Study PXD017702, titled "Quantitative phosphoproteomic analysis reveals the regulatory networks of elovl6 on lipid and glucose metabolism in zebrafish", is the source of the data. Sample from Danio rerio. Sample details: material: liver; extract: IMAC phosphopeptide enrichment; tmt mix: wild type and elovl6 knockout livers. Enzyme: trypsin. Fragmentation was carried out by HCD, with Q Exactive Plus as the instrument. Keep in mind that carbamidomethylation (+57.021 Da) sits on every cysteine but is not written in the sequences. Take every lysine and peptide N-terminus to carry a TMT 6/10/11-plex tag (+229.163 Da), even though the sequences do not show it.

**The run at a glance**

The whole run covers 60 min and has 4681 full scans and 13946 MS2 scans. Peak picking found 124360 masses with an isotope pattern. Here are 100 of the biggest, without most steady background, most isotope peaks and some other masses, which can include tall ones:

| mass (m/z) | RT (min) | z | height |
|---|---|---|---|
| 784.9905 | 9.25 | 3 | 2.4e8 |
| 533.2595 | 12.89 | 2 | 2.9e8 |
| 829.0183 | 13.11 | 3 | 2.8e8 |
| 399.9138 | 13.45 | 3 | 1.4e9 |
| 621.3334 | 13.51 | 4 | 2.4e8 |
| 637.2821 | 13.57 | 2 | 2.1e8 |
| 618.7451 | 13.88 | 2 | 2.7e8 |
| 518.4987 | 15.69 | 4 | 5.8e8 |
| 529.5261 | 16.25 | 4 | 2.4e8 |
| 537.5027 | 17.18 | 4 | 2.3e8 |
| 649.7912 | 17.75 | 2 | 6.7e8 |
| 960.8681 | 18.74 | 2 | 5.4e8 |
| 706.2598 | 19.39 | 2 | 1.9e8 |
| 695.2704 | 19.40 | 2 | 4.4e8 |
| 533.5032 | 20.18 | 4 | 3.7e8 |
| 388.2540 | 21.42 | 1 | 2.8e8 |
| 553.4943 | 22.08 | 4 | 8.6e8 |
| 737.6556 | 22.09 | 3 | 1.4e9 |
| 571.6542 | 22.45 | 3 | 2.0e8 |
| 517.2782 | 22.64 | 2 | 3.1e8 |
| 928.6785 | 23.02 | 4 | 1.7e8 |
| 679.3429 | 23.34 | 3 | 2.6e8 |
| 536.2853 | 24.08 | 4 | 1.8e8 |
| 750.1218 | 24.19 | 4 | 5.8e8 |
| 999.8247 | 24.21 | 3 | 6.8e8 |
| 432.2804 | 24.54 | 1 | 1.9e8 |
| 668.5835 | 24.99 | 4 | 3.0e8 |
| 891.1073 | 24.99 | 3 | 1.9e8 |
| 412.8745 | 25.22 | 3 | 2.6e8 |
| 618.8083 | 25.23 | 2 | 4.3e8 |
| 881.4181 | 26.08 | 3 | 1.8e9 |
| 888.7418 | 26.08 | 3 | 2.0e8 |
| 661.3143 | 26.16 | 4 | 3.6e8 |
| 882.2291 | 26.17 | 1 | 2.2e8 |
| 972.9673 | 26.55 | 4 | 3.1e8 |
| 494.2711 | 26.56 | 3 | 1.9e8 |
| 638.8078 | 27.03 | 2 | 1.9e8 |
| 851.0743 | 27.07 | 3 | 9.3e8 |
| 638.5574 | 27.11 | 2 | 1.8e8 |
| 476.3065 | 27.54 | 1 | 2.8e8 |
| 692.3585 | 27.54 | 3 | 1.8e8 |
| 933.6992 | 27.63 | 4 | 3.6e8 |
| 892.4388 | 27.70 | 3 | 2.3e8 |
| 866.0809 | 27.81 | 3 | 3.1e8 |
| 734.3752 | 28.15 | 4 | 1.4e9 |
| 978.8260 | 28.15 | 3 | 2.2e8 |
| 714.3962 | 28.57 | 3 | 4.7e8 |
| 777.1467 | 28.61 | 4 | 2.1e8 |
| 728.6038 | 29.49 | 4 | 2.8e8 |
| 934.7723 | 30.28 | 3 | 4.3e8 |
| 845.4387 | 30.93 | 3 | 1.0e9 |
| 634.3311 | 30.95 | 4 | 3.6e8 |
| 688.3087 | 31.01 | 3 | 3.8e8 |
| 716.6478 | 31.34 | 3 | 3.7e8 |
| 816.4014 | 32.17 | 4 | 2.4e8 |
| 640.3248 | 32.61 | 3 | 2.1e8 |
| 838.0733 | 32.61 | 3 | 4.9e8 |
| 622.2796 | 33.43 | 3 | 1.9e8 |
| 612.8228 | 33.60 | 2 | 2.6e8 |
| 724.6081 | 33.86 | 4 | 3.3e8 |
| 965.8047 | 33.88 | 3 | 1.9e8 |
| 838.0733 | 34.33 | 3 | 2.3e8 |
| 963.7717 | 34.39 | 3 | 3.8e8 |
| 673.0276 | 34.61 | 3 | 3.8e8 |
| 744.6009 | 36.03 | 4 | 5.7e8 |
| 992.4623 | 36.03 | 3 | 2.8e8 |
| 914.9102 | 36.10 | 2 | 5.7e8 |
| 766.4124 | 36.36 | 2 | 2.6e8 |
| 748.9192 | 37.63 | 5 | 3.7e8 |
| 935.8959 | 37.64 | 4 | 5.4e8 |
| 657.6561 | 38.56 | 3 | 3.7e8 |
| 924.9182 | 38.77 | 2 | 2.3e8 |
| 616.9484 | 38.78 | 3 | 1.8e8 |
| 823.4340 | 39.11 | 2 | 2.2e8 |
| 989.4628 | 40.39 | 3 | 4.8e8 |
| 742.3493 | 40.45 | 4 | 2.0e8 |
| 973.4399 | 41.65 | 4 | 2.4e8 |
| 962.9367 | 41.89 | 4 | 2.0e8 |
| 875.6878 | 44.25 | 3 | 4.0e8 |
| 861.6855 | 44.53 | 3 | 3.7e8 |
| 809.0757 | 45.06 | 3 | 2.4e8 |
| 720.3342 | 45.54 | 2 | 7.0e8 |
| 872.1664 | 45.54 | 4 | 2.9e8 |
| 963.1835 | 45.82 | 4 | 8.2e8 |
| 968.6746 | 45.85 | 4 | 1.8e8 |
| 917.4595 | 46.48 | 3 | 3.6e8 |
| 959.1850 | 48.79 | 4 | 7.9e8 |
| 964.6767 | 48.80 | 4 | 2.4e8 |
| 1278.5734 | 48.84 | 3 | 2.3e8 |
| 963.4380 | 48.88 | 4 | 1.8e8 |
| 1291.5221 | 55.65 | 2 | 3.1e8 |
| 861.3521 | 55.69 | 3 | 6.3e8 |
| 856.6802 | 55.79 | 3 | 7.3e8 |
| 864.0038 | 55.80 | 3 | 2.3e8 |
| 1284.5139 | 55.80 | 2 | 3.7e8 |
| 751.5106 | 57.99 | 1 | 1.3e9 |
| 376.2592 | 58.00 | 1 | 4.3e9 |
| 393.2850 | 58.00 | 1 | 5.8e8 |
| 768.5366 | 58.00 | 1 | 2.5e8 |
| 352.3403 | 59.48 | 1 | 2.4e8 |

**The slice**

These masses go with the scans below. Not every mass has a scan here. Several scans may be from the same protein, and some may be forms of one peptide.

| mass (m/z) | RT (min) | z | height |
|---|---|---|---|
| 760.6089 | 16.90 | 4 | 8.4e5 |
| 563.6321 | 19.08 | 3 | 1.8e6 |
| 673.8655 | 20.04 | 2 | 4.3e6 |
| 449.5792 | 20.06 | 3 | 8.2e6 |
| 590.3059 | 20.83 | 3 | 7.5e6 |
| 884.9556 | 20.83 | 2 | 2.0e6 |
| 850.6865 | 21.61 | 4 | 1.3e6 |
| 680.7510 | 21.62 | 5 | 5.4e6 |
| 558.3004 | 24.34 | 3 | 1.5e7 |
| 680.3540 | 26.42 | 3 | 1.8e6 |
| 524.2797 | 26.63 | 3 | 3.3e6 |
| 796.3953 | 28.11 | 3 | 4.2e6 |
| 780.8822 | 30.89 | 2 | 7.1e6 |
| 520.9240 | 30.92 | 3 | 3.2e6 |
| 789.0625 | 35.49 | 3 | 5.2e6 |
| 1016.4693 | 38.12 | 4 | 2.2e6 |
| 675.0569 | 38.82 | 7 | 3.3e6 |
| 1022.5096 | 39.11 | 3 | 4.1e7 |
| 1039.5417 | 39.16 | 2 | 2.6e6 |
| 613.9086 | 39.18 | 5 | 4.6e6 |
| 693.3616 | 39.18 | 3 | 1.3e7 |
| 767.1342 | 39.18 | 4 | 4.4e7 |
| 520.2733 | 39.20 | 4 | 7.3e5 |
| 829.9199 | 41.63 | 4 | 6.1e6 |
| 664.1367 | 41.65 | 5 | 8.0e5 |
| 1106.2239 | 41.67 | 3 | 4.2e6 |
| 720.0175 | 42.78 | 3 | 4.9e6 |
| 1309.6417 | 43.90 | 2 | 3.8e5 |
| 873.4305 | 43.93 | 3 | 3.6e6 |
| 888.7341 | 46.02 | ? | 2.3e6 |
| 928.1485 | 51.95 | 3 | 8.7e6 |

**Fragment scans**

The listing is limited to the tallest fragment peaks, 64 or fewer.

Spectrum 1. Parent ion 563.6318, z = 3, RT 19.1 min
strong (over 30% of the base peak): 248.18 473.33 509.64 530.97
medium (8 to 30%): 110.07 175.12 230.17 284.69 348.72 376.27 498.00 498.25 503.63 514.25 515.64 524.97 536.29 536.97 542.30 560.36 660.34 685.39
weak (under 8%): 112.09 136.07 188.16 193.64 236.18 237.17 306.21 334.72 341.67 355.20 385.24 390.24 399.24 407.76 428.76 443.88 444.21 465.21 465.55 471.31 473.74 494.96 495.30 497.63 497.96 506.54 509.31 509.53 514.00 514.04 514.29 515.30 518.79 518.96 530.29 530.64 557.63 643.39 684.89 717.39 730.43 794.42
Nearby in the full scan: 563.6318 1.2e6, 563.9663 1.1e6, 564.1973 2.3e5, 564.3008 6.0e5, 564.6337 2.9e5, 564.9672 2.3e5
Candidate sequences:
1. RIS(+79.97)QTSM(+15.99)SPK (prob. 0.99)
Protein: Epidermal growth factor receptor substrate 15-like 1 isoform X1 (eps15l1b, A0AC58I0W2)
Fragment matches:
| m/z | ion |
|---|---|
| 112.09 | imm. R-NH3 |
| 193.64 | b_1++ |
| 230.17 | cleaved tag |
| 237.17 | y_2++ |
| 284.69 | b_3-H3PO4++ |
| 348.72 | b_4-H3PO4++ |
| 376.27 | y_1 |
| 399.24 | b_5-H3PO4++ |
| 473.33 | y_2 |
| 530.97 | precursor-H3PO4+++ |
| 542.30 | precursor-CH4SO+++ |
| 557.63 | precursor-H2O+++ |
| 560.36 | y_3 |
| 643.39 | y_4-CH4SO |
| 730.43 | y_5-CH4SO |

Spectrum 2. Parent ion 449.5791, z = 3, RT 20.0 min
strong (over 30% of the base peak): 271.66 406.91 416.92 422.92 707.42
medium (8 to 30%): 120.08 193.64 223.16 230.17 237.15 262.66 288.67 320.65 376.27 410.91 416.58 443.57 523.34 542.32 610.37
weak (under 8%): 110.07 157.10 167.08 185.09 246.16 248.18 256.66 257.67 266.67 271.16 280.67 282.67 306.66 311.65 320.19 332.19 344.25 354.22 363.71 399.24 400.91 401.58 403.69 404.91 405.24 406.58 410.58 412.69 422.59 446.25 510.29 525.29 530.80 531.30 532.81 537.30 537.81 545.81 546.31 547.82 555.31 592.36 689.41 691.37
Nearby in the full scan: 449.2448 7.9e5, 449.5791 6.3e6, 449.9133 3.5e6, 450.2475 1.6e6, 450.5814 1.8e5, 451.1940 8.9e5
Candidate sequences:
1. RSS(+79.97)PSFK (prob. 0.95)
Protein: Cyclin-dependent kinase 13 (cdk13, E7F092)
Fragment matches:
| m/z | ion |
|---|---|
| 120.08 | imm. F |
| 157.10 | int(PS-CO) |
| 167.08 | int(PS-H2O) |
| 185.09 | int(PS) |
| 193.64 | b_1++ |
| 230.17 | cleaved tag |
| 237.15 | b_2++ |
| 271.66 | b_3-H3PO4++ |
| 311.65 | b_3-H2O++ |
| 320.19 | b_4-H3PO4++ |
| 320.65 | b_3++ |
| 354.22 | y_4++ |
| 363.71 | b_5-H3PO4++ |
| 376.27 | y_1 |
| 403.69 | b_5-H2O++ |
| 412.69 | b_5++ |
| 416.92 | precursor-H3PO4+++ |
| 443.57 | precursor-H2O+++ |
| 523.34 | y_2 |
| 542.32 | b_3-H3PO4 |
| 592.36 | y_3-H2O |
| 610.37 | y_3 |
| 689.41 | y_4-H2O |
| 707.42 | y_4 |

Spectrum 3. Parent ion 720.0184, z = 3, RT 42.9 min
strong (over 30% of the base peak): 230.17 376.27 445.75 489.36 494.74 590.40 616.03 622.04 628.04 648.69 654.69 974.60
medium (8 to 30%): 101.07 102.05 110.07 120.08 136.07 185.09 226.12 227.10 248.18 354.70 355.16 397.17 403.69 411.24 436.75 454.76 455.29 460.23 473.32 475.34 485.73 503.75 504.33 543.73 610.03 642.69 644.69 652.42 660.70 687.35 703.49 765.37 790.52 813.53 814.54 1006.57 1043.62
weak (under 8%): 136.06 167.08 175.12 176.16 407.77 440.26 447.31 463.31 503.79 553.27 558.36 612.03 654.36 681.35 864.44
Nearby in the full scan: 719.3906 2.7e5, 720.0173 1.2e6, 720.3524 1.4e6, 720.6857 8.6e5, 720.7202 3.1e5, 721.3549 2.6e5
Candidate sequences:
1. S(+79.97)RPSS(+79.97)LS(+79.97)PSSLTLK (prob. 0.65)
2. S(+79.97)RPS(+79.97)SLS(+79.97)PSSLTLK (prob. 0.30)
The peaks do not settle the modification site.
Protein: Cyclin-dependent kinase 13 (cdk13, E7F092)
Fragment matches, assuming the first:
| m/z | ion |
|---|---|
| 230.17 | cleaved tag |
| 376.27 | y_1 |
| 397.17 | b_1 |
| 403.69 | b_5-H3PO4++ |
| 455.29 | b_2-H3PO4 |
| 460.23 | b_6-H3PO4++ |
| 489.36 | y_2 |
| 543.73 | b_7-H3PO4++ |
| 553.27 | b_2 |
| 590.40 | y_3 |
| 687.35 | precursor-H3PO4+++ |
| 703.49 | y_4 |
| 790.52 | y_5 |
| 974.60 | y_7 |
| 1043.62 | y_8-H3PO4 |

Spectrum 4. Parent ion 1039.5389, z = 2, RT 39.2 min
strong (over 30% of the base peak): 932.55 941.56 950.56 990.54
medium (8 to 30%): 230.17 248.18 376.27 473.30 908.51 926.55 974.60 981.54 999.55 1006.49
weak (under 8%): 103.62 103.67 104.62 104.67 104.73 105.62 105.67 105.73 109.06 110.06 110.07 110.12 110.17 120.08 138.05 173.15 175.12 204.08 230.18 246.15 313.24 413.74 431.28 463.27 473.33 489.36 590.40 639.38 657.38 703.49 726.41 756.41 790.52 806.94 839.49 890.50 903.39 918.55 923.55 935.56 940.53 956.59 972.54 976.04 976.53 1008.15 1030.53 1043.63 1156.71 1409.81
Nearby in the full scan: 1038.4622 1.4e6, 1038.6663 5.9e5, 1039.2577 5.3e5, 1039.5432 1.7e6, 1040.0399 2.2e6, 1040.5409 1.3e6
Candidate sequences:
1. SRPSS(+79.97)LS(+79.97)PSSLTLK (prob. 0.85)
2. SRPS(+79.97)SLS(+79.97)PSSLTLK (prob. 0.10)
The peaks do not settle the modification site.
Protein: Cyclin-dependent kinase 13 (cdk13, E7F092)
Fragment matches, assuming the first:
| m/z | ion |
|---|---|
| 230.17 | cleaved tag |
| 376.27 | y_1 |
| 473.30 | b_2 |
| 489.36 | y_2 |
| 590.40 | y_3 |
| 639.38 | b_4-H2O |
| 657.38 | b_4 |
| 703.49 | y_4 |
| 726.41 | b_5-H3PO4 |
| 790.52 | y_5 |
| 839.49 | b_6-H3PO4 |
| 956.59 | y_7-H2O |
| 974.60 | y_7 |
| 990.54 | precursor-H3PO4++ |
| 1006.49 | b_7-H3PO4 |
| 1030.53 | precursor-H2O++ |
| 1043.63 | y_8-H3PO4 |
| 1156.71 | y_9-H3PO4 |

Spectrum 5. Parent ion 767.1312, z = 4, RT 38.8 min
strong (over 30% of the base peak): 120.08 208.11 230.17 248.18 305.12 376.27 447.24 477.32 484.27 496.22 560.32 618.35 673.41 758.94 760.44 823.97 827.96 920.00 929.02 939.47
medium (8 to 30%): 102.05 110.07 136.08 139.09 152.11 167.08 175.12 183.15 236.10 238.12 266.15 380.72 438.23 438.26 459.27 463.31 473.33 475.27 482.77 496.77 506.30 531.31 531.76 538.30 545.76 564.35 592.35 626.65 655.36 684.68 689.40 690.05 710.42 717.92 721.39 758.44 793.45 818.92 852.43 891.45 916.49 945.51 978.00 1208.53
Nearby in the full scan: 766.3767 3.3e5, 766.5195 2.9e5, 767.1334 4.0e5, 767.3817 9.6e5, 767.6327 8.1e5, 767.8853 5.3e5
Candidate sequences:
1. TQTLSSS(+79.97)PPSSS(+79.97)PPKLMEDTK (prob. 0.75)
2. TQTLSS(+79.97)SPPSSS(+79.97)PPKLMEDTK (prob. 0.10)
The peaks do not settle the modification site.
Protein: Constitutive coactivator of PPAR-gamma-like protein 2 (fam120c, E9QJ40)
Fragment matches, assuming the first:
| m/z | ion |
|---|---|
| 102.05 | imm. E |
| 230.17 | cleaved tag |
| 376.27 | y_1 |
| 459.27 | b_2 |
| 477.32 | y_2 |
| 506.30 | y_9+++ |
| 560.32 | b_3 |
| 592.35 | y_3 |
| 673.41 | b_4 |
| 684.68 | y_14+++ |
| 710.42 | y_8++ |
| 721.39 | y_4 |
| 758.94 | y_9++ |
| 760.44 | b_5 |
| 793.45 | y_10-H3PO4++ |
| 852.43 | y_5 |
| 916.49 | b_7-H3PO4 |
| 978.00 | y_13++ |

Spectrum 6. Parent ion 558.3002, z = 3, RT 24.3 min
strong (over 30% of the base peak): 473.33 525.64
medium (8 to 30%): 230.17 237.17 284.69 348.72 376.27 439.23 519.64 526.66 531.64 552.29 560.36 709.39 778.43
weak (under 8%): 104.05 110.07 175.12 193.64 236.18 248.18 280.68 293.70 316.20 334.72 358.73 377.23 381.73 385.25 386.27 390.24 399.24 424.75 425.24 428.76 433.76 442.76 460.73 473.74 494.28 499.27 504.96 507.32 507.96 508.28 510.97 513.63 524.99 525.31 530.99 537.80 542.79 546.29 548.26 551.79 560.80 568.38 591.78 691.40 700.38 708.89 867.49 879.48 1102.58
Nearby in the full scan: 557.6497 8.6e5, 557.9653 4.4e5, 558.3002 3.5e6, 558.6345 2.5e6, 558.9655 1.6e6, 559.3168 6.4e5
Compared with scan 1, the neutral mass is about 15.99 Da lighter. Recurring here: scan 1's b_1++, y_1, y_2, y_2++ and y_3.
Candidate sequences:
1. RIS(+79.97)QTSMSPK (prob. 0.99)
Protein: Epidermal growth factor receptor substrate 15-like 1 isoform X1 (eps15l1b, A0AC58I0W2)
Fragment matches:
| m/z | ion |
|---|---|
| 104.05 | imm. M |
| 193.64 | b_1++ |
| 230.17 | cleaved tag |
| 237.17 | y_2++ |
| 280.68 | y_3++ |
| 284.69 | b_3-H3PO4++ |
| 348.72 | b_4-H3PO4++ |
| 376.27 | y_1 |
| 386.27 | b_1 |
| 399.24 | b_5-H3PO4++ |
| 439.23 | b_5-H2O++ |
| 442.76 | b_6-H3PO4++ |
| 473.33 | y_2 |
| 508.28 | b_7-H3PO4++ |
| 525.64 | precursor-H3PO4+++ |
| 548.26 | b_7-H2O++ |
| 551.79 | b_8-H3PO4++ |
| 552.29 | precursor-H2O+++ |
| 560.36 | y_3 |
| 568.38 | b_3-H3PO4 |
| 591.78 | b_8-H2O++ |
| 691.40 | y_4 |
| 778.43 | y_5 |
| 879.48 | y_6 |
| 1102.58 | b_8-H3PO4 |

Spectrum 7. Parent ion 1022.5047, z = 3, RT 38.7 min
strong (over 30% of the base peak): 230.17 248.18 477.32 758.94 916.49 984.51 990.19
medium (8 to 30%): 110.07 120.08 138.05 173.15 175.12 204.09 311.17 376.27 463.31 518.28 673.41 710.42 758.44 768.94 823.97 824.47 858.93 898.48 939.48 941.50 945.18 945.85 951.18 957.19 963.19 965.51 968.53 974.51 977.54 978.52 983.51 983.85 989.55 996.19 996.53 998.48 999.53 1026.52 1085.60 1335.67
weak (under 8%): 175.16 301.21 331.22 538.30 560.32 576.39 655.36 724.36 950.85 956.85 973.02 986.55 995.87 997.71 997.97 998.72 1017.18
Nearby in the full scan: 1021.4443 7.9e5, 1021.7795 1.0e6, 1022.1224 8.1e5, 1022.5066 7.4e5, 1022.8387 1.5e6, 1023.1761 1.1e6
Candidate sequences:
1. TQTLSSS(+79.97)PPSSS(+79.97)PPKLMEDTK (prob. 0.35)
2. TQTLSSS(+79.97)PPS(+79.97)SSPPKLMEDTK (prob. 0.10)
3. TQTLS(+79.97)SSPPSSS(+79.97)PPKLMEDTK (prob. 0.10)
4. TQTLSSS(+79.97)PPSS(+79.97)SPPKLMEDTK (prob. 0.10)
5. none of these (prob. 0.35)
The peaks do not settle the modification site.
Protein: Constitutive coactivator of PPAR-gamma-like protein 2 (fam120c, E9QJ40), if the peptide is right
Fragment matches, assuming the first:
| m/z | ion |
|---|---|
| 230.17 | cleaved tag |
| 331.22 | b_1 |
| 376.27 | y_1 |
| 477.32 | y_2 |
| 560.32 | b_3 |
| 673.41 | b_4 |
| 710.42 | y_8++ |
| 758.94 | y_9++ |
| 916.49 | b_7-H3PO4 |
| 965.51 | y_6 |
| 977.54 | y_14-H3PO4++ |
| 1026.52 | y_14++ |

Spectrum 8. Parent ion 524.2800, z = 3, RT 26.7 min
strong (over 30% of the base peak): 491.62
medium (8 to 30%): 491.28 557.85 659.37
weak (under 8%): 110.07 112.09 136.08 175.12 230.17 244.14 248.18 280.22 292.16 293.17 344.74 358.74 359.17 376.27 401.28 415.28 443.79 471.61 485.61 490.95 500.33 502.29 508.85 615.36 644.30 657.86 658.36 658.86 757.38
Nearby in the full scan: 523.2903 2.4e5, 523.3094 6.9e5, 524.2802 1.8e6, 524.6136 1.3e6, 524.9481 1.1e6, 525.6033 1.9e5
Candidate sequences:
1. KELGLDDS(+79.97)R (prob. 0.99)
Protein: Cyclin-dependent kinase 13 (cdk13, E7F092)
Fragment matches:
| m/z | ion |
|---|---|
| 112.09 | imm. R-NH3 |
| 175.12 | y_1 |
| 230.17 | cleaved tag |
| 244.14 | y_2-H3PO4 |
| 358.74 | b_2++ |
| 359.17 | y_3-H3PO4 |
| 415.28 | b_3++ |
| 443.79 | b_4++ |
| 491.62 | precursor-H3PO4+++ |
| 500.33 | b_5++ |
| 557.85 | b_6++ |
| 615.36 | b_7++ |
| 644.30 | y_6-H3PO4 |
| 757.38 | y_7-H3PO4 |

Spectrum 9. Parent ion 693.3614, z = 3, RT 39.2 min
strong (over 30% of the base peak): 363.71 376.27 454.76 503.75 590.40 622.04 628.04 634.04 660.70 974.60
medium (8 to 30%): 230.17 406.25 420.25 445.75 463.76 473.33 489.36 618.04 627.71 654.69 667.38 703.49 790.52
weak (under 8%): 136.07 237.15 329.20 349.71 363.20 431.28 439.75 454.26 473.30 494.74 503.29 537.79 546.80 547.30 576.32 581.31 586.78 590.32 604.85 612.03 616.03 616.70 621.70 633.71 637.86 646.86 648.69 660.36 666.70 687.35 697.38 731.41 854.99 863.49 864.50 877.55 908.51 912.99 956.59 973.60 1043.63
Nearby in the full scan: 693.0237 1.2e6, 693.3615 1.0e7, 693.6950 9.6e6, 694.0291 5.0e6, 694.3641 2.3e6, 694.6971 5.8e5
The same neutral mass as scan 4, at another charge and at about the same time. Shared peaks include scan 4's b_2, y_1, y_2, y_3, y_4, y_5 and y_7.
Candidate sequences:
1. SRPSS(+79.97)LS(+79.97)PSSLTLK (prob. 0.95)
Protein: Cyclin-dependent kinase 13 (cdk13, E7F092)
Fragment matches:
| m/z | ion |
|---|---|
| 230.17 | cleaved tag |
| 237.15 | b_2++ |
| 329.20 | b_4++ |
| 363.71 | b_5-H3PO4++ |
| 376.27 | y_1 |
| 420.25 | b_6-H3PO4++ |
| 473.30 | b_2 |
| 489.36 | y_2 |
| 503.75 | b_7-H3PO4++ |
| 590.40 | y_3 |
| 660.70 | precursor-H3PO4+++ |
| 687.35 | precursor-H2O+++ |
| 703.49 | y_4 |
| 790.52 | y_5 |
| 877.55 | y_6 |
| 956.59 | y_7-H2O |
| 974.60 | y_7 |
| 1043.63 | y_8-H3PO4 |

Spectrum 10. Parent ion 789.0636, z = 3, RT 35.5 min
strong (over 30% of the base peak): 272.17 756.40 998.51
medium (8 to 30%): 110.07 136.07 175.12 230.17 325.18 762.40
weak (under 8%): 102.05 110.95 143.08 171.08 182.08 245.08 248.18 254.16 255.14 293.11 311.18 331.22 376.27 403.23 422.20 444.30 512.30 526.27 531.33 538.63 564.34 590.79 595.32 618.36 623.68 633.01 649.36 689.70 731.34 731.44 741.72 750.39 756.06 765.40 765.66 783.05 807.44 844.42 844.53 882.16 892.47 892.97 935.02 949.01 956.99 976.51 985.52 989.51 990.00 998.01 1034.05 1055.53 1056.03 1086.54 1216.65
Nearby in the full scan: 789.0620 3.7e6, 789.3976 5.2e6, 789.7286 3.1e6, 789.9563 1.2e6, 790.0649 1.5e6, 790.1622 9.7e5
Candidate sequences:
1. TLSSLINEENPNRTNT(+79.97)PR (prob. 0.98)
Protein: Protein-L-isoaspartate O-methyltransferase domain-containing protein 1 isoform X1 (pcmtd1, A0AC58IPH1)
Fragment matches:
| m/z | ion |
|---|---|
| 102.05 | imm. E |
| 175.12 | y_1 |
| 230.17 | cleaved tag |
| 254.16 | y_2-H2O |
| 255.14 | y_2-NH3 |
| 272.17 | y_2 |
| 331.22 | b_1 |
| 444.30 | b_2 |
| 526.27 | y_9-H3PO4++ |
| 531.33 | b_3 |
| 590.79 | y_10-H3PO4++ |
| 618.36 | b_4 |
| 731.44 | b_5 |
| 756.40 | precursor-H3PO4+++ |
| 783.05 | precursor-H2O+++ |
| 844.53 | b_6 |
| 956.99 | b_15++ |
| 998.51 | b_16-H3PO4++ |
| 1216.65 | b_9 |

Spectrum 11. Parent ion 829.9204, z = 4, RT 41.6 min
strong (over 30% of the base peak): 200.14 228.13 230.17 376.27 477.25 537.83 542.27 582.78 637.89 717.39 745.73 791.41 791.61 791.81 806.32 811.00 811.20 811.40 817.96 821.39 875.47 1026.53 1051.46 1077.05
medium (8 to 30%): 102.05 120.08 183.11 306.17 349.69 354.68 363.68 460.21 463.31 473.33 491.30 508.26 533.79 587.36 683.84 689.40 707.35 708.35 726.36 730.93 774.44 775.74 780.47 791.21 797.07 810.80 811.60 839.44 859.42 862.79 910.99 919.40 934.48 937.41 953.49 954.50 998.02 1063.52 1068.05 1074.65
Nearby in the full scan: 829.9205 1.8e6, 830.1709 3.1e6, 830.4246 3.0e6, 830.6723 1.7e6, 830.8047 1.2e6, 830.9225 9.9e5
Candidate sequences:
1. DAGS(+79.97)PSLNITGSSADSSWTVKPEDK (prob. 0.99)
Protein: Epidermal growth factor receptor substrate 15-like 1 isoform X1 (eps15l1b, A0AC58I0W2)
Fragment matches:
| m/z | ion |
|---|---|
| 102.05 | imm. E |
| 200.14 | int(LN-CO) |
| 228.13 | int(LN) |
| 230.17 | cleaved tag |
| 376.27 | y_1 |
| 491.30 | y_2 |
| 537.83 | y_5++ |
| 542.27 | b_4-H3PO4 |
| 587.36 | y_6++ |
| 637.89 | y_7++ |
| 717.39 | y_4 |
| 726.36 | b_6-H3PO4 |
| 730.93 | y_8++ |
| 774.44 | y_9++ |
| 806.32 | b_6-H2O |
| 817.96 | y_10++ |
| 839.44 | b_7-H3PO4 |
| 875.47 | y_11++ |
| 910.99 | y_12++ |
| 919.40 | b_7-H2O |
| 937.41 | b_7 |
| 953.49 | b_8-H3PO4 |
| 954.50 | y_13++ |
| 998.02 | y_14++ |
| 1026.53 | y_15++ |
| 1051.46 | b_8 |
| 1068.05 | y_16-H2O++ |
| 1074.65 | y_5 |
| 1077.05 | y_16++ |

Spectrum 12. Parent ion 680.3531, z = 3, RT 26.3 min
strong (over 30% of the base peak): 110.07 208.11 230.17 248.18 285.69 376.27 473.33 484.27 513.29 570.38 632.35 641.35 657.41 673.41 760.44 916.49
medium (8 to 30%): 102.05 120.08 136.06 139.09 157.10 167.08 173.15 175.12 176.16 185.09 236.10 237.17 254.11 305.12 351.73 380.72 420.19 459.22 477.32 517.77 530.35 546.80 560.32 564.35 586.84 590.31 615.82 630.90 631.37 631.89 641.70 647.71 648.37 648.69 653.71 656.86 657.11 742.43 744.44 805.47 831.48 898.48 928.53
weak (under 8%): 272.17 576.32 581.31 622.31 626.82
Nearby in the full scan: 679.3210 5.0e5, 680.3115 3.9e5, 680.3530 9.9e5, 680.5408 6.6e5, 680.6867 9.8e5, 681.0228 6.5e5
Candidate sequences:
1. TQTLSSS(+79.97)PPSSSPPK (prob. 0.85)
2. TQTLSS(+79.97)SPPSSSPPK (prob. 0.10)
The peaks do not settle the modification site.
Protein: Constitutive coactivator of PPAR-gamma-like protein 2 (fam120c, E9QJ40)
Fragment matches, assuming the first:
| m/z | ion |
|---|---|
| 157.10 | int(PS-CO) |
| 167.08 | int(PS-H2O) |
| 185.09 | int(PS) |
| 230.17 | cleaved tag |
| 237.17 | y_2++ |
| 285.69 | y_3++ |
| 376.27 | y_1 |
| 473.33 | y_2 |
| 513.29 | y_8++ |
| 560.32 | b_3 |
| 570.38 | y_3 |
| 657.41 | y_4 |
| 673.41 | b_4 |
| 742.43 | b_5-H2O |
| 744.44 | y_5 |
| 760.44 | b_5 |
| 831.48 | y_6 |
| 916.49 | b_7-H3PO4 |
| 928.53 | y_7 |

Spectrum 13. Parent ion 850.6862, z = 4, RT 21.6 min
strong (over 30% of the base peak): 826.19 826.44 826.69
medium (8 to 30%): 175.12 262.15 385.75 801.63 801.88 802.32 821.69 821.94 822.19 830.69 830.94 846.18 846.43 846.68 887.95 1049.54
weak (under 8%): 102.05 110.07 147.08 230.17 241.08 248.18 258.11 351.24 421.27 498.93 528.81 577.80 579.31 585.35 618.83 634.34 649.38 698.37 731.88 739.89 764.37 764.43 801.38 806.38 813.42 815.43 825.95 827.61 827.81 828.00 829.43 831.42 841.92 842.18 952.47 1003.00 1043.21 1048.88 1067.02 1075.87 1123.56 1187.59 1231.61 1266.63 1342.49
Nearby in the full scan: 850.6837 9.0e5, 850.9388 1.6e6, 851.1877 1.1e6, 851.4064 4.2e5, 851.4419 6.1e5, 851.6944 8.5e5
Candidate sequences:
1. NKS(+79.97)ASGALQTEPTNPEKDTVHHDR (prob. 0.98)
Protein: Guanine nucleotide exchange factor for Rab-3A isoform X1 (rab3il1, A0A8M9PH17)
Fragment matches:
| m/z | ion |
|---|---|
| 102.05 | imm. E |
| 110.07 | imm. H |
| 175.12 | y_1 |
| 230.17 | cleaved tag |
| 351.24 | b_2++ |
| 385.75 | b_3-H3PO4++ |
| 421.27 | b_4-H3PO4++ |
| 528.81 | b_7-H3PO4++ |
| 577.80 | b_7++ |
| 585.35 | b_8-H3PO4++ |
| 618.83 | y_8++ |
| 634.34 | b_8++ |
| 649.38 | b_9-H3PO4++ |
| 698.37 | b_9++ |
| 731.88 | y_10++ |
| 739.89 | b_10-H2O++ |
| 764.43 | b_11-H3PO4++ |
| 813.42 | b_11++ |
| 826.19 | precursor-H3PO4++++ |
| 826.44 | precursor-H3PO4++++ isotope |
| 826.69 | precursor-H3PO4++++ 2nd isotope |
| 846.18 | precursor-H2O++++ |
| 846.43 | precursor-NH3++++ |
| 846.68 | precursor-NH3++++ isotope |
| 887.95 | y_13++ |
| 952.47 | y_14++ |
| 1003.00 | y_15++ |
| 1067.02 | y_16++ |
| 1075.87 | b_23+++ |
| 1123.56 | y_17++ |
| 1187.59 | y_19++ |
| 1266.63 | y_21++ |

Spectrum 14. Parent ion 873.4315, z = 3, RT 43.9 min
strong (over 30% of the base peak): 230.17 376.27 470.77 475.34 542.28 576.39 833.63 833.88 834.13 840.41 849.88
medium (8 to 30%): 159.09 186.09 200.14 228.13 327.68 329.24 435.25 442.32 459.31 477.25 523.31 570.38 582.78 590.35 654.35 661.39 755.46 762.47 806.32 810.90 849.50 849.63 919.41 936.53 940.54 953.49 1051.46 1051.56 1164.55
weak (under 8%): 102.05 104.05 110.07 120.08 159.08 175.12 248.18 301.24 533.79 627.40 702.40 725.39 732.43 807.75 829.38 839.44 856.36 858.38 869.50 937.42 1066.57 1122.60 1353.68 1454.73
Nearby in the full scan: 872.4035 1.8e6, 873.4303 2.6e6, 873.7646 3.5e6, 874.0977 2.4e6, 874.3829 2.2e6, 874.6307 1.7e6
Against scan 11, the neutral mass is about 698.38 Da lighter. The peaks in common include that scan's b_7, b_8 and y_1.
Candidate sequences:
1. DAGS(+79.97)PSLNITGSSADSSWTVK (prob. 0.99)
Protein: Epidermal growth factor receptor substrate 15-like 1 isoform X1 (eps15l1b, A0AC58I0W2)
Fragment matches:
| m/z | ion |
|---|---|
| 159.09 | imm. W |
| 230.17 | cleaved tag |
| 376.27 | y_1 |
| 475.34 | y_2 |
| 542.28 | b_4-H3PO4 |
| 576.39 | y_3 |
| 762.47 | y_4 |
| 806.32 | b_6-H2O |
| 839.44 | b_7-H3PO4 |
| 849.50 | y_5 |
| 919.41 | b_7-H2O |
| 936.53 | y_6 |
| 937.42 | b_7 |
| 953.49 | b_8-H3PO4 |
| 1051.46 | b_8 |
| 1051.56 | y_7 |
| 1066.57 | b_9-H3PO4 |
| 1122.60 | y_8 |
| 1164.55 | b_9 |
| 1353.68 | y_11 |
| 1454.73 | y_12 |

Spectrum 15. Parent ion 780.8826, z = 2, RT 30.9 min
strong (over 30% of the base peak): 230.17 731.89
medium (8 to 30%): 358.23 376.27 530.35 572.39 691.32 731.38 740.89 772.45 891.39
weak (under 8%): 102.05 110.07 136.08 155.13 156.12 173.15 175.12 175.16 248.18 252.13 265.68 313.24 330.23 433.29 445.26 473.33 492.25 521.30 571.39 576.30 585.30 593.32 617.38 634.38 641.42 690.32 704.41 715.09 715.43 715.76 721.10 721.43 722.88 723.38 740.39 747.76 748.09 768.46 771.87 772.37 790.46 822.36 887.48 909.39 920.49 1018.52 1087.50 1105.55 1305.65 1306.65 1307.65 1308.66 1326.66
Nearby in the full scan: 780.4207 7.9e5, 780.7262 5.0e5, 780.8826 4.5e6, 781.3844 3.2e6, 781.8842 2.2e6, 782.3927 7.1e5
Candidate sequences:
1. QSMDMS(+79.97)PVK (prob. 0.99)
Protein: DEAH (Asp-Glu-Ala-His) box polypeptide 8 (dhx8, A0ACD6B5M4)
Fragment matches:
| m/z | ion |
|---|---|
| 230.17 | cleaved tag |
| 330.23 | a_1 |
| 358.23 | b_1 |
| 376.27 | y_1 |
| 445.26 | b_2 |
| 572.39 | y_3 |
| 576.30 | b_3 |
| 641.42 | y_4-H3PO4 |
| 691.32 | b_4 |
| 731.89 | precursor-H3PO4++ |
| 771.87 | precursor-H2O++ |
| 772.37 | precursor-H2O++ isotope |
| 772.45 | y_5-H3PO4 |
| 822.36 | b_5 |
| 887.48 | y_6-H3PO4 |
| 891.39 | b_6-H3PO4 |
| 1018.52 | y_7-H3PO4 |
| 1087.50 | b_8-H3PO4 |
| 1105.55 | y_8-H3PO4 |

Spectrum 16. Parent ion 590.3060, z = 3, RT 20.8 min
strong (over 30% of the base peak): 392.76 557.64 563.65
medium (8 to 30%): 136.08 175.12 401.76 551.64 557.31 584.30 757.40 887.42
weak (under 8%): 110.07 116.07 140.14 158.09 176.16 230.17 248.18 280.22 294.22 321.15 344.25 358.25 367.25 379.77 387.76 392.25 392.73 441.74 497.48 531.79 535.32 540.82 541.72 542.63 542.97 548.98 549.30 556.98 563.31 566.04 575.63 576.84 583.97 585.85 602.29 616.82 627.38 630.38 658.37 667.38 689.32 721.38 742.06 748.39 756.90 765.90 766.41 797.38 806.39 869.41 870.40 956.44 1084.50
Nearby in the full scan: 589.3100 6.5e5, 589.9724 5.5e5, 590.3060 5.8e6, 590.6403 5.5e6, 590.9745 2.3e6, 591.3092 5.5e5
Candidate sequences:
1. KQS(+79.97)PTSTYYR (prob. 0.99)
Protein: Cyclin-dependent kinase 13 (cdk13, E7F092)
Fragment matches:
| m/z | ion |
|---|---|
| 136.08 | imm. Y |
| 158.09 | y_1-NH3 |
| 175.12 | y_1 |
| 230.17 | cleaved tag |
| 294.22 | b_1++ |
| 321.15 | y_2-NH3 |
| 358.25 | b_2++ |
| 392.76 | b_3-H3PO4++ |
| 441.74 | b_3++ |
| 531.79 | b_5-H2O++ |
| 535.32 | b_6-H3PO4++ |
| 557.64 | precursor-H3PO4+++ |
| 584.30 | precursor-H2O+++ |
| 585.85 | b_7-H3PO4++ |
| 602.29 | y_4 |
| 667.38 | b_8-H3PO4++ |
| 689.32 | y_5 |
| 869.41 | y_7-H2O |
| 870.40 | y_7-NH3 |
| 887.42 | y_7 |
| 956.44 | y_8-H3PO4 |
| 1084.50 | y_9-H3PO4 |

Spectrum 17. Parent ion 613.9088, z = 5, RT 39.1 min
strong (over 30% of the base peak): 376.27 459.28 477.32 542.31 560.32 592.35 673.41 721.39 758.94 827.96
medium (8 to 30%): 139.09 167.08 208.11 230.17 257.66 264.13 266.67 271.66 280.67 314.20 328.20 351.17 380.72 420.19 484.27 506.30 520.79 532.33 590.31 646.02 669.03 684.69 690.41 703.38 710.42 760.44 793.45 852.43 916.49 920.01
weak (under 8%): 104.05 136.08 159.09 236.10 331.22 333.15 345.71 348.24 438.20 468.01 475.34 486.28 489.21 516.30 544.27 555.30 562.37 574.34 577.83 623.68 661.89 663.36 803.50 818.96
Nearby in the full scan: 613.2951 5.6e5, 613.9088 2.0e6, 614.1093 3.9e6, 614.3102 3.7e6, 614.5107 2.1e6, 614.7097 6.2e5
Compared with scan 12, the neutral mass is about 1026.47 Da heavier. The peaks in common include that scan's b_3, b_4, b_5 and y_1.
Candidate sequences:
1. TQTLSSS(+79.97)PPSSS(+79.97)PPKLMEDTK (prob. 0.70)
2. TQTLSS(+79.97)SPPSSS(+79.97)PPKLMEDTK (prob. 0.10)
3. TQTLSSSPPSS(+79.97)S(+79.97)PPKLMEDTK (prob. 0.05)
4. none of these (prob. 0.15)
The peaks do not settle the modification site.
Protein: Constitutive coactivator of PPAR-gamma-like protein 2 (fam120c, E9QJ40)
Fragment matches, assuming the first:
| m/z | ion |
|---|---|
| 104.05 | imm. M |
| 230.17 | cleaved tag |
| 331.22 | b_1 |
| 376.27 | y_1 |
| 459.28 | b_2 |
| 477.32 | y_2 |
| 506.30 | y_9+++ |
| 532.33 | a_3 |
| 542.31 | b_3-H2O |
| 560.32 | b_3 |
| 574.34 | y_3-H2O |
| 592.35 | y_3 |
| 661.89 | y_7++ |
| 673.41 | b_4 |
| 684.69 | y_14+++ |
| 703.38 | y_4-H2O |
| 710.42 | y_8++ |
| 721.39 | y_4 |
| 758.94 | y_9++ |
| 760.44 | b_5 |
| 793.45 | y_10-H3PO4++ |
| 852.43 | y_5 |
| 916.49 | b_7-H3PO4 |

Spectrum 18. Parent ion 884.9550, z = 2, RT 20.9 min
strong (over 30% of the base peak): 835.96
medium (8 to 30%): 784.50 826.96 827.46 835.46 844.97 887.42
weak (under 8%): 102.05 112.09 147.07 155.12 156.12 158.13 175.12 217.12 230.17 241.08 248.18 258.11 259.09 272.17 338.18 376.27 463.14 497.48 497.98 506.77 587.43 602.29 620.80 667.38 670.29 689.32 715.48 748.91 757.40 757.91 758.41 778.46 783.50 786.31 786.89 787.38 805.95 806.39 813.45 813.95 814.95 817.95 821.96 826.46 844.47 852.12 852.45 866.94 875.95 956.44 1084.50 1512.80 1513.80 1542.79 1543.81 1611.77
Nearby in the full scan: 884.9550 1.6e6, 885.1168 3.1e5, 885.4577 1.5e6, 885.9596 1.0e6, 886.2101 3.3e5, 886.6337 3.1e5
Same neutral mass as scan 16, at another charge and at about the same time. Shared peaks include that scan's y_1, y_4, y_5 and y_7.
Candidate sequences:
1. KQS(+79.97)PTSTYYR (prob. 0.99)
Protein: Cyclin-dependent kinase 13 (cdk13, E7F092)
Fragment matches:
| m/z | ion |
|---|---|
| 112.09 | imm. R-NH3 |
| 175.12 | y_1 |
| 230.17 | cleaved tag |
| 338.18 | y_2 |
| 587.43 | b_1 |
| 602.29 | y_4 |
| 667.38 | b_8-H3PO4++ |
| 689.32 | y_5 |
| 715.48 | b_2 |
| 748.91 | b_9-H3PO4++ |
| 784.50 | b_3-H3PO4 |
| 835.96 | precursor-H3PO4++ |
| 875.95 | precursor-H2O++ |
| 887.42 | y_7 |
| 956.44 | y_8-H3PO4 |
| 1084.50 | y_9-H3PO4 |

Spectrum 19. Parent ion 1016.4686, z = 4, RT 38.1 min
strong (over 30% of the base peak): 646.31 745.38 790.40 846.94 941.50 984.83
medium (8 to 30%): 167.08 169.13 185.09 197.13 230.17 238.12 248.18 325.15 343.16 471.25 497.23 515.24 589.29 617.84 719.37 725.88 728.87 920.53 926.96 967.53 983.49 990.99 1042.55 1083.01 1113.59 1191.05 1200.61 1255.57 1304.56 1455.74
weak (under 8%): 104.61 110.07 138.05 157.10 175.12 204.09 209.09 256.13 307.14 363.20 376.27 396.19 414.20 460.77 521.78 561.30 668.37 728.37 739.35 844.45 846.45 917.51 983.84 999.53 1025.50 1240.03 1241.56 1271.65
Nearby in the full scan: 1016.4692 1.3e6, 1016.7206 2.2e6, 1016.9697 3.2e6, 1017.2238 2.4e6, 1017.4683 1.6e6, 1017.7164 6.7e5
Candidate sequences:
1. MSKDNSITDEICQS(+79.97)DSEEPSASATPVVGPETSR (prob. 0.90)
2. MSKDNSITDEICQSDS(+79.97)EEPSASATPVVGPETSR (prob. 0.05)
The peaks do not settle the modification site.
Protein: BTB/POZ domain-containing protein KCTD12.1 (kctd12.1, Q804Q4)
Fragment matches, assuming the first:
| m/z | ion |
|---|---|
| 157.10 | int(VG) |
| 167.08 | int(PS-H2O) |
| 169.13 | int(PV-CO) |
| 175.12 | y_1 |
| 185.09 | int(PS) |
| 197.13 | int(PV) |
| 230.17 | cleaved tag |
| 238.12 | int(PSA-H2O) |
| 256.13 | int(PSA) |
| 343.16 | int(PSAS) |
| 363.20 | y_3 |
| 414.20 | int(PSASA) |
| 460.77 | b_4++ |
| 471.25 | y_9++ |
| 515.24 | int(PSASAT) |
| 521.78 | y_10++ |
| 561.30 | b_6++ |
| 589.29 | y_5 |
| 617.84 | b_7++ |
| 646.31 | y_6 |
| 668.37 | b_8++ |
| 719.37 | y_15-H2O++ |
| 725.88 | b_9++ |
| 728.37 | y_15++ |
| 728.87 | y_15++ isotope |
| 745.38 | y_7 |
| 790.40 | b_10++ |
| 844.45 | y_8 |
| 846.94 | b_11++ |
| 920.53 | b_4 |
| 926.96 | b_12++ |
| 941.50 | y_9 |
| 990.99 | b_13++ |
| 1025.50 | b_14-H3PO4++ |
| 1042.55 | y_10 |
| 1083.01 | b_15-H3PO4++ |
| 1113.59 | y_11 |
| 1191.05 | b_17-H3PO4++ |
| 1200.61 | y_12 |
| 1240.03 | b_17++ |
| 1255.57 | b_18-H3PO4++ |
| 1271.65 | y_13 |
| 1304.56 | b_18++ |
| 1455.74 | y_15 |

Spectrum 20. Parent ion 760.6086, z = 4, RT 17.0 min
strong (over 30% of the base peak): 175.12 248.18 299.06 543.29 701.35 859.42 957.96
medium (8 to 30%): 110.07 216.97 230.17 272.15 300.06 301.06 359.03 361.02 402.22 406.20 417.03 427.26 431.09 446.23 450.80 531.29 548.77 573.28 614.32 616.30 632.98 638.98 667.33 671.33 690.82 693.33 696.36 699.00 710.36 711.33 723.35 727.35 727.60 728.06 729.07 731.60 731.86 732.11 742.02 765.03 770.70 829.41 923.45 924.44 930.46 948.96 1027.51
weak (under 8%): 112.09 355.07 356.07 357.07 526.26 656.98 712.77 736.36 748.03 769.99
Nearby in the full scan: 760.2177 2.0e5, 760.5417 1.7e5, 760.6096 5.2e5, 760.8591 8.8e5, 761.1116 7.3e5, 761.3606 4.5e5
Candidate sequences: no confident match

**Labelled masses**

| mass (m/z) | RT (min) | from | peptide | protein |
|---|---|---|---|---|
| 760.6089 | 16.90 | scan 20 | no label | - |
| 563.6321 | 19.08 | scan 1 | RIS(+79.97)QTSM(+15.99)SPK | eps15l1b |
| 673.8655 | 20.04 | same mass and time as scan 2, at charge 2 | RSS(+79.97)PSFK | cdk13 |
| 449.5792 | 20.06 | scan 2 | RSS(+79.97)PSFK | cdk13 |
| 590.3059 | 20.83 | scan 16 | KQS(+79.97)PTSTYYR | cdk13 |
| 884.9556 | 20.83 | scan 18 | KQS(+79.97)PTSTYYR | cdk13 |
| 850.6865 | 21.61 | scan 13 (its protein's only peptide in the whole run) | NKS(+79.97)ASGALQTEPTNPEKDTVHHDR | rab3il1 (rests on one peptide) |
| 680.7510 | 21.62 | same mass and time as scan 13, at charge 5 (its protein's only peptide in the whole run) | NKS(+79.97)ASGALQTEPTNPEKDTVHHDR | rab3il1 (rests on one peptide) |
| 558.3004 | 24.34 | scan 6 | RIS(+79.97)QTSMSPK | eps15l1b |
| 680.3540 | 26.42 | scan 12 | TQTLSSS(+79.97)PPSSSPPK (site uncertain) | fam120c |
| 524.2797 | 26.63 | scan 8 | KELGLDDS(+79.97)R | cdk13 |
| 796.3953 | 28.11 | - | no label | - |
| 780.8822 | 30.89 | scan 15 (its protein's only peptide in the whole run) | QSMDMS(+79.97)PVK | dhx8 (rests on one peptide) |
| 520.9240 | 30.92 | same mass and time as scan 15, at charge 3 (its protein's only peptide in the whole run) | QSMDMS(+79.97)PVK | dhx8 (rests on one peptide) |
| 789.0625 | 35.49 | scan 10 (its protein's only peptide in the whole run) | TLSSLINEENPNRTNT(+79.97)PR | pcmtd1 (rests on one peptide) |
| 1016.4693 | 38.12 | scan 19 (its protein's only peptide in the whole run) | MSKDNSITDEICQS(+79.97)DSEEPSASATPVVGPETSR (site uncertain) | kctd12.1 (rests on one peptide) |
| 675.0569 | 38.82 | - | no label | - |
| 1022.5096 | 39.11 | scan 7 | TQTLSSS(+79.97)PPSSS(+79.97)PPKLMEDTK (only a guess) | fam120c, if the peptide is right |
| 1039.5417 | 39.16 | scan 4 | SRPSS(+79.97)LS(+79.97)PSSLTLK (site uncertain) | cdk13 |
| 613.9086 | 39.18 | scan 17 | TQTLSSS(+79.97)PPSSS(+79.97)PPKLMEDTK (site uncertain) | fam120c |
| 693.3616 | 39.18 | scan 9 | SRPSS(+79.97)LS(+79.97)PSSLTLK | cdk13 |
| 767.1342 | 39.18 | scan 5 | TQTLSSS(+79.97)PPSSS(+79.97)PPKLMEDTK (site uncertain) | fam120c |
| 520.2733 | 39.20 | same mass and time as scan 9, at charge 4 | SRPSS(+79.97)LS(+79.97)PSSLTLK | cdk13 |
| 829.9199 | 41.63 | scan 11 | DAGS(+79.97)PSLNITGSSADSSWTVKPEDK | eps15l1b |
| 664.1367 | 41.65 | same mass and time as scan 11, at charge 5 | DAGS(+79.97)PSLNITGSSADSSWTVKPEDK | eps15l1b |
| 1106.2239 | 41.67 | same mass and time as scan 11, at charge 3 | DAGS(+79.97)PSLNITGSSADSSWTVKPEDK | eps15l1b |
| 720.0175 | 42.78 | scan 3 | S(+79.97)RPSS(+79.97)LS(+79.97)PSSLTLK (site uncertain) | cdk13 |
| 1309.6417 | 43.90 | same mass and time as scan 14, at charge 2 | DAGS(+79.97)PSLNITGSSADSSWTVK | eps15l1b |
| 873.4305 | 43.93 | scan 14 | DAGS(+79.97)PSLNITGSSADSSWTVK | eps15l1b |
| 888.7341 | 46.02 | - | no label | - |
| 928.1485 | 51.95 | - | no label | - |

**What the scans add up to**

- Scans 1, 6, 11 and 14: 3 peptides of Epidermal growth factor receptor substrate 15-like 1 isoform X1 (eps15l1b, A0AC58I0W2). These scans cover residues 105-129 and 718-727 of its 881 residues.
- Scans 2, 3, 4, 8, 9, 16 and 18: 4 peptides of Cyclin-dependent kinase 13 (cdk13, E7F092). These scans cover residues 223-229, 262-271, 363-376 and 932-940 of its 1289 residues.
- Scans 5, 12 and 17: 2 peptides of Constitutive coactivator of PPAR-gamma-like protein 2 (fam120c, E9QJ40). These scans cover residues 953-973 of its 1047 residues. Scan 7 may belong here too.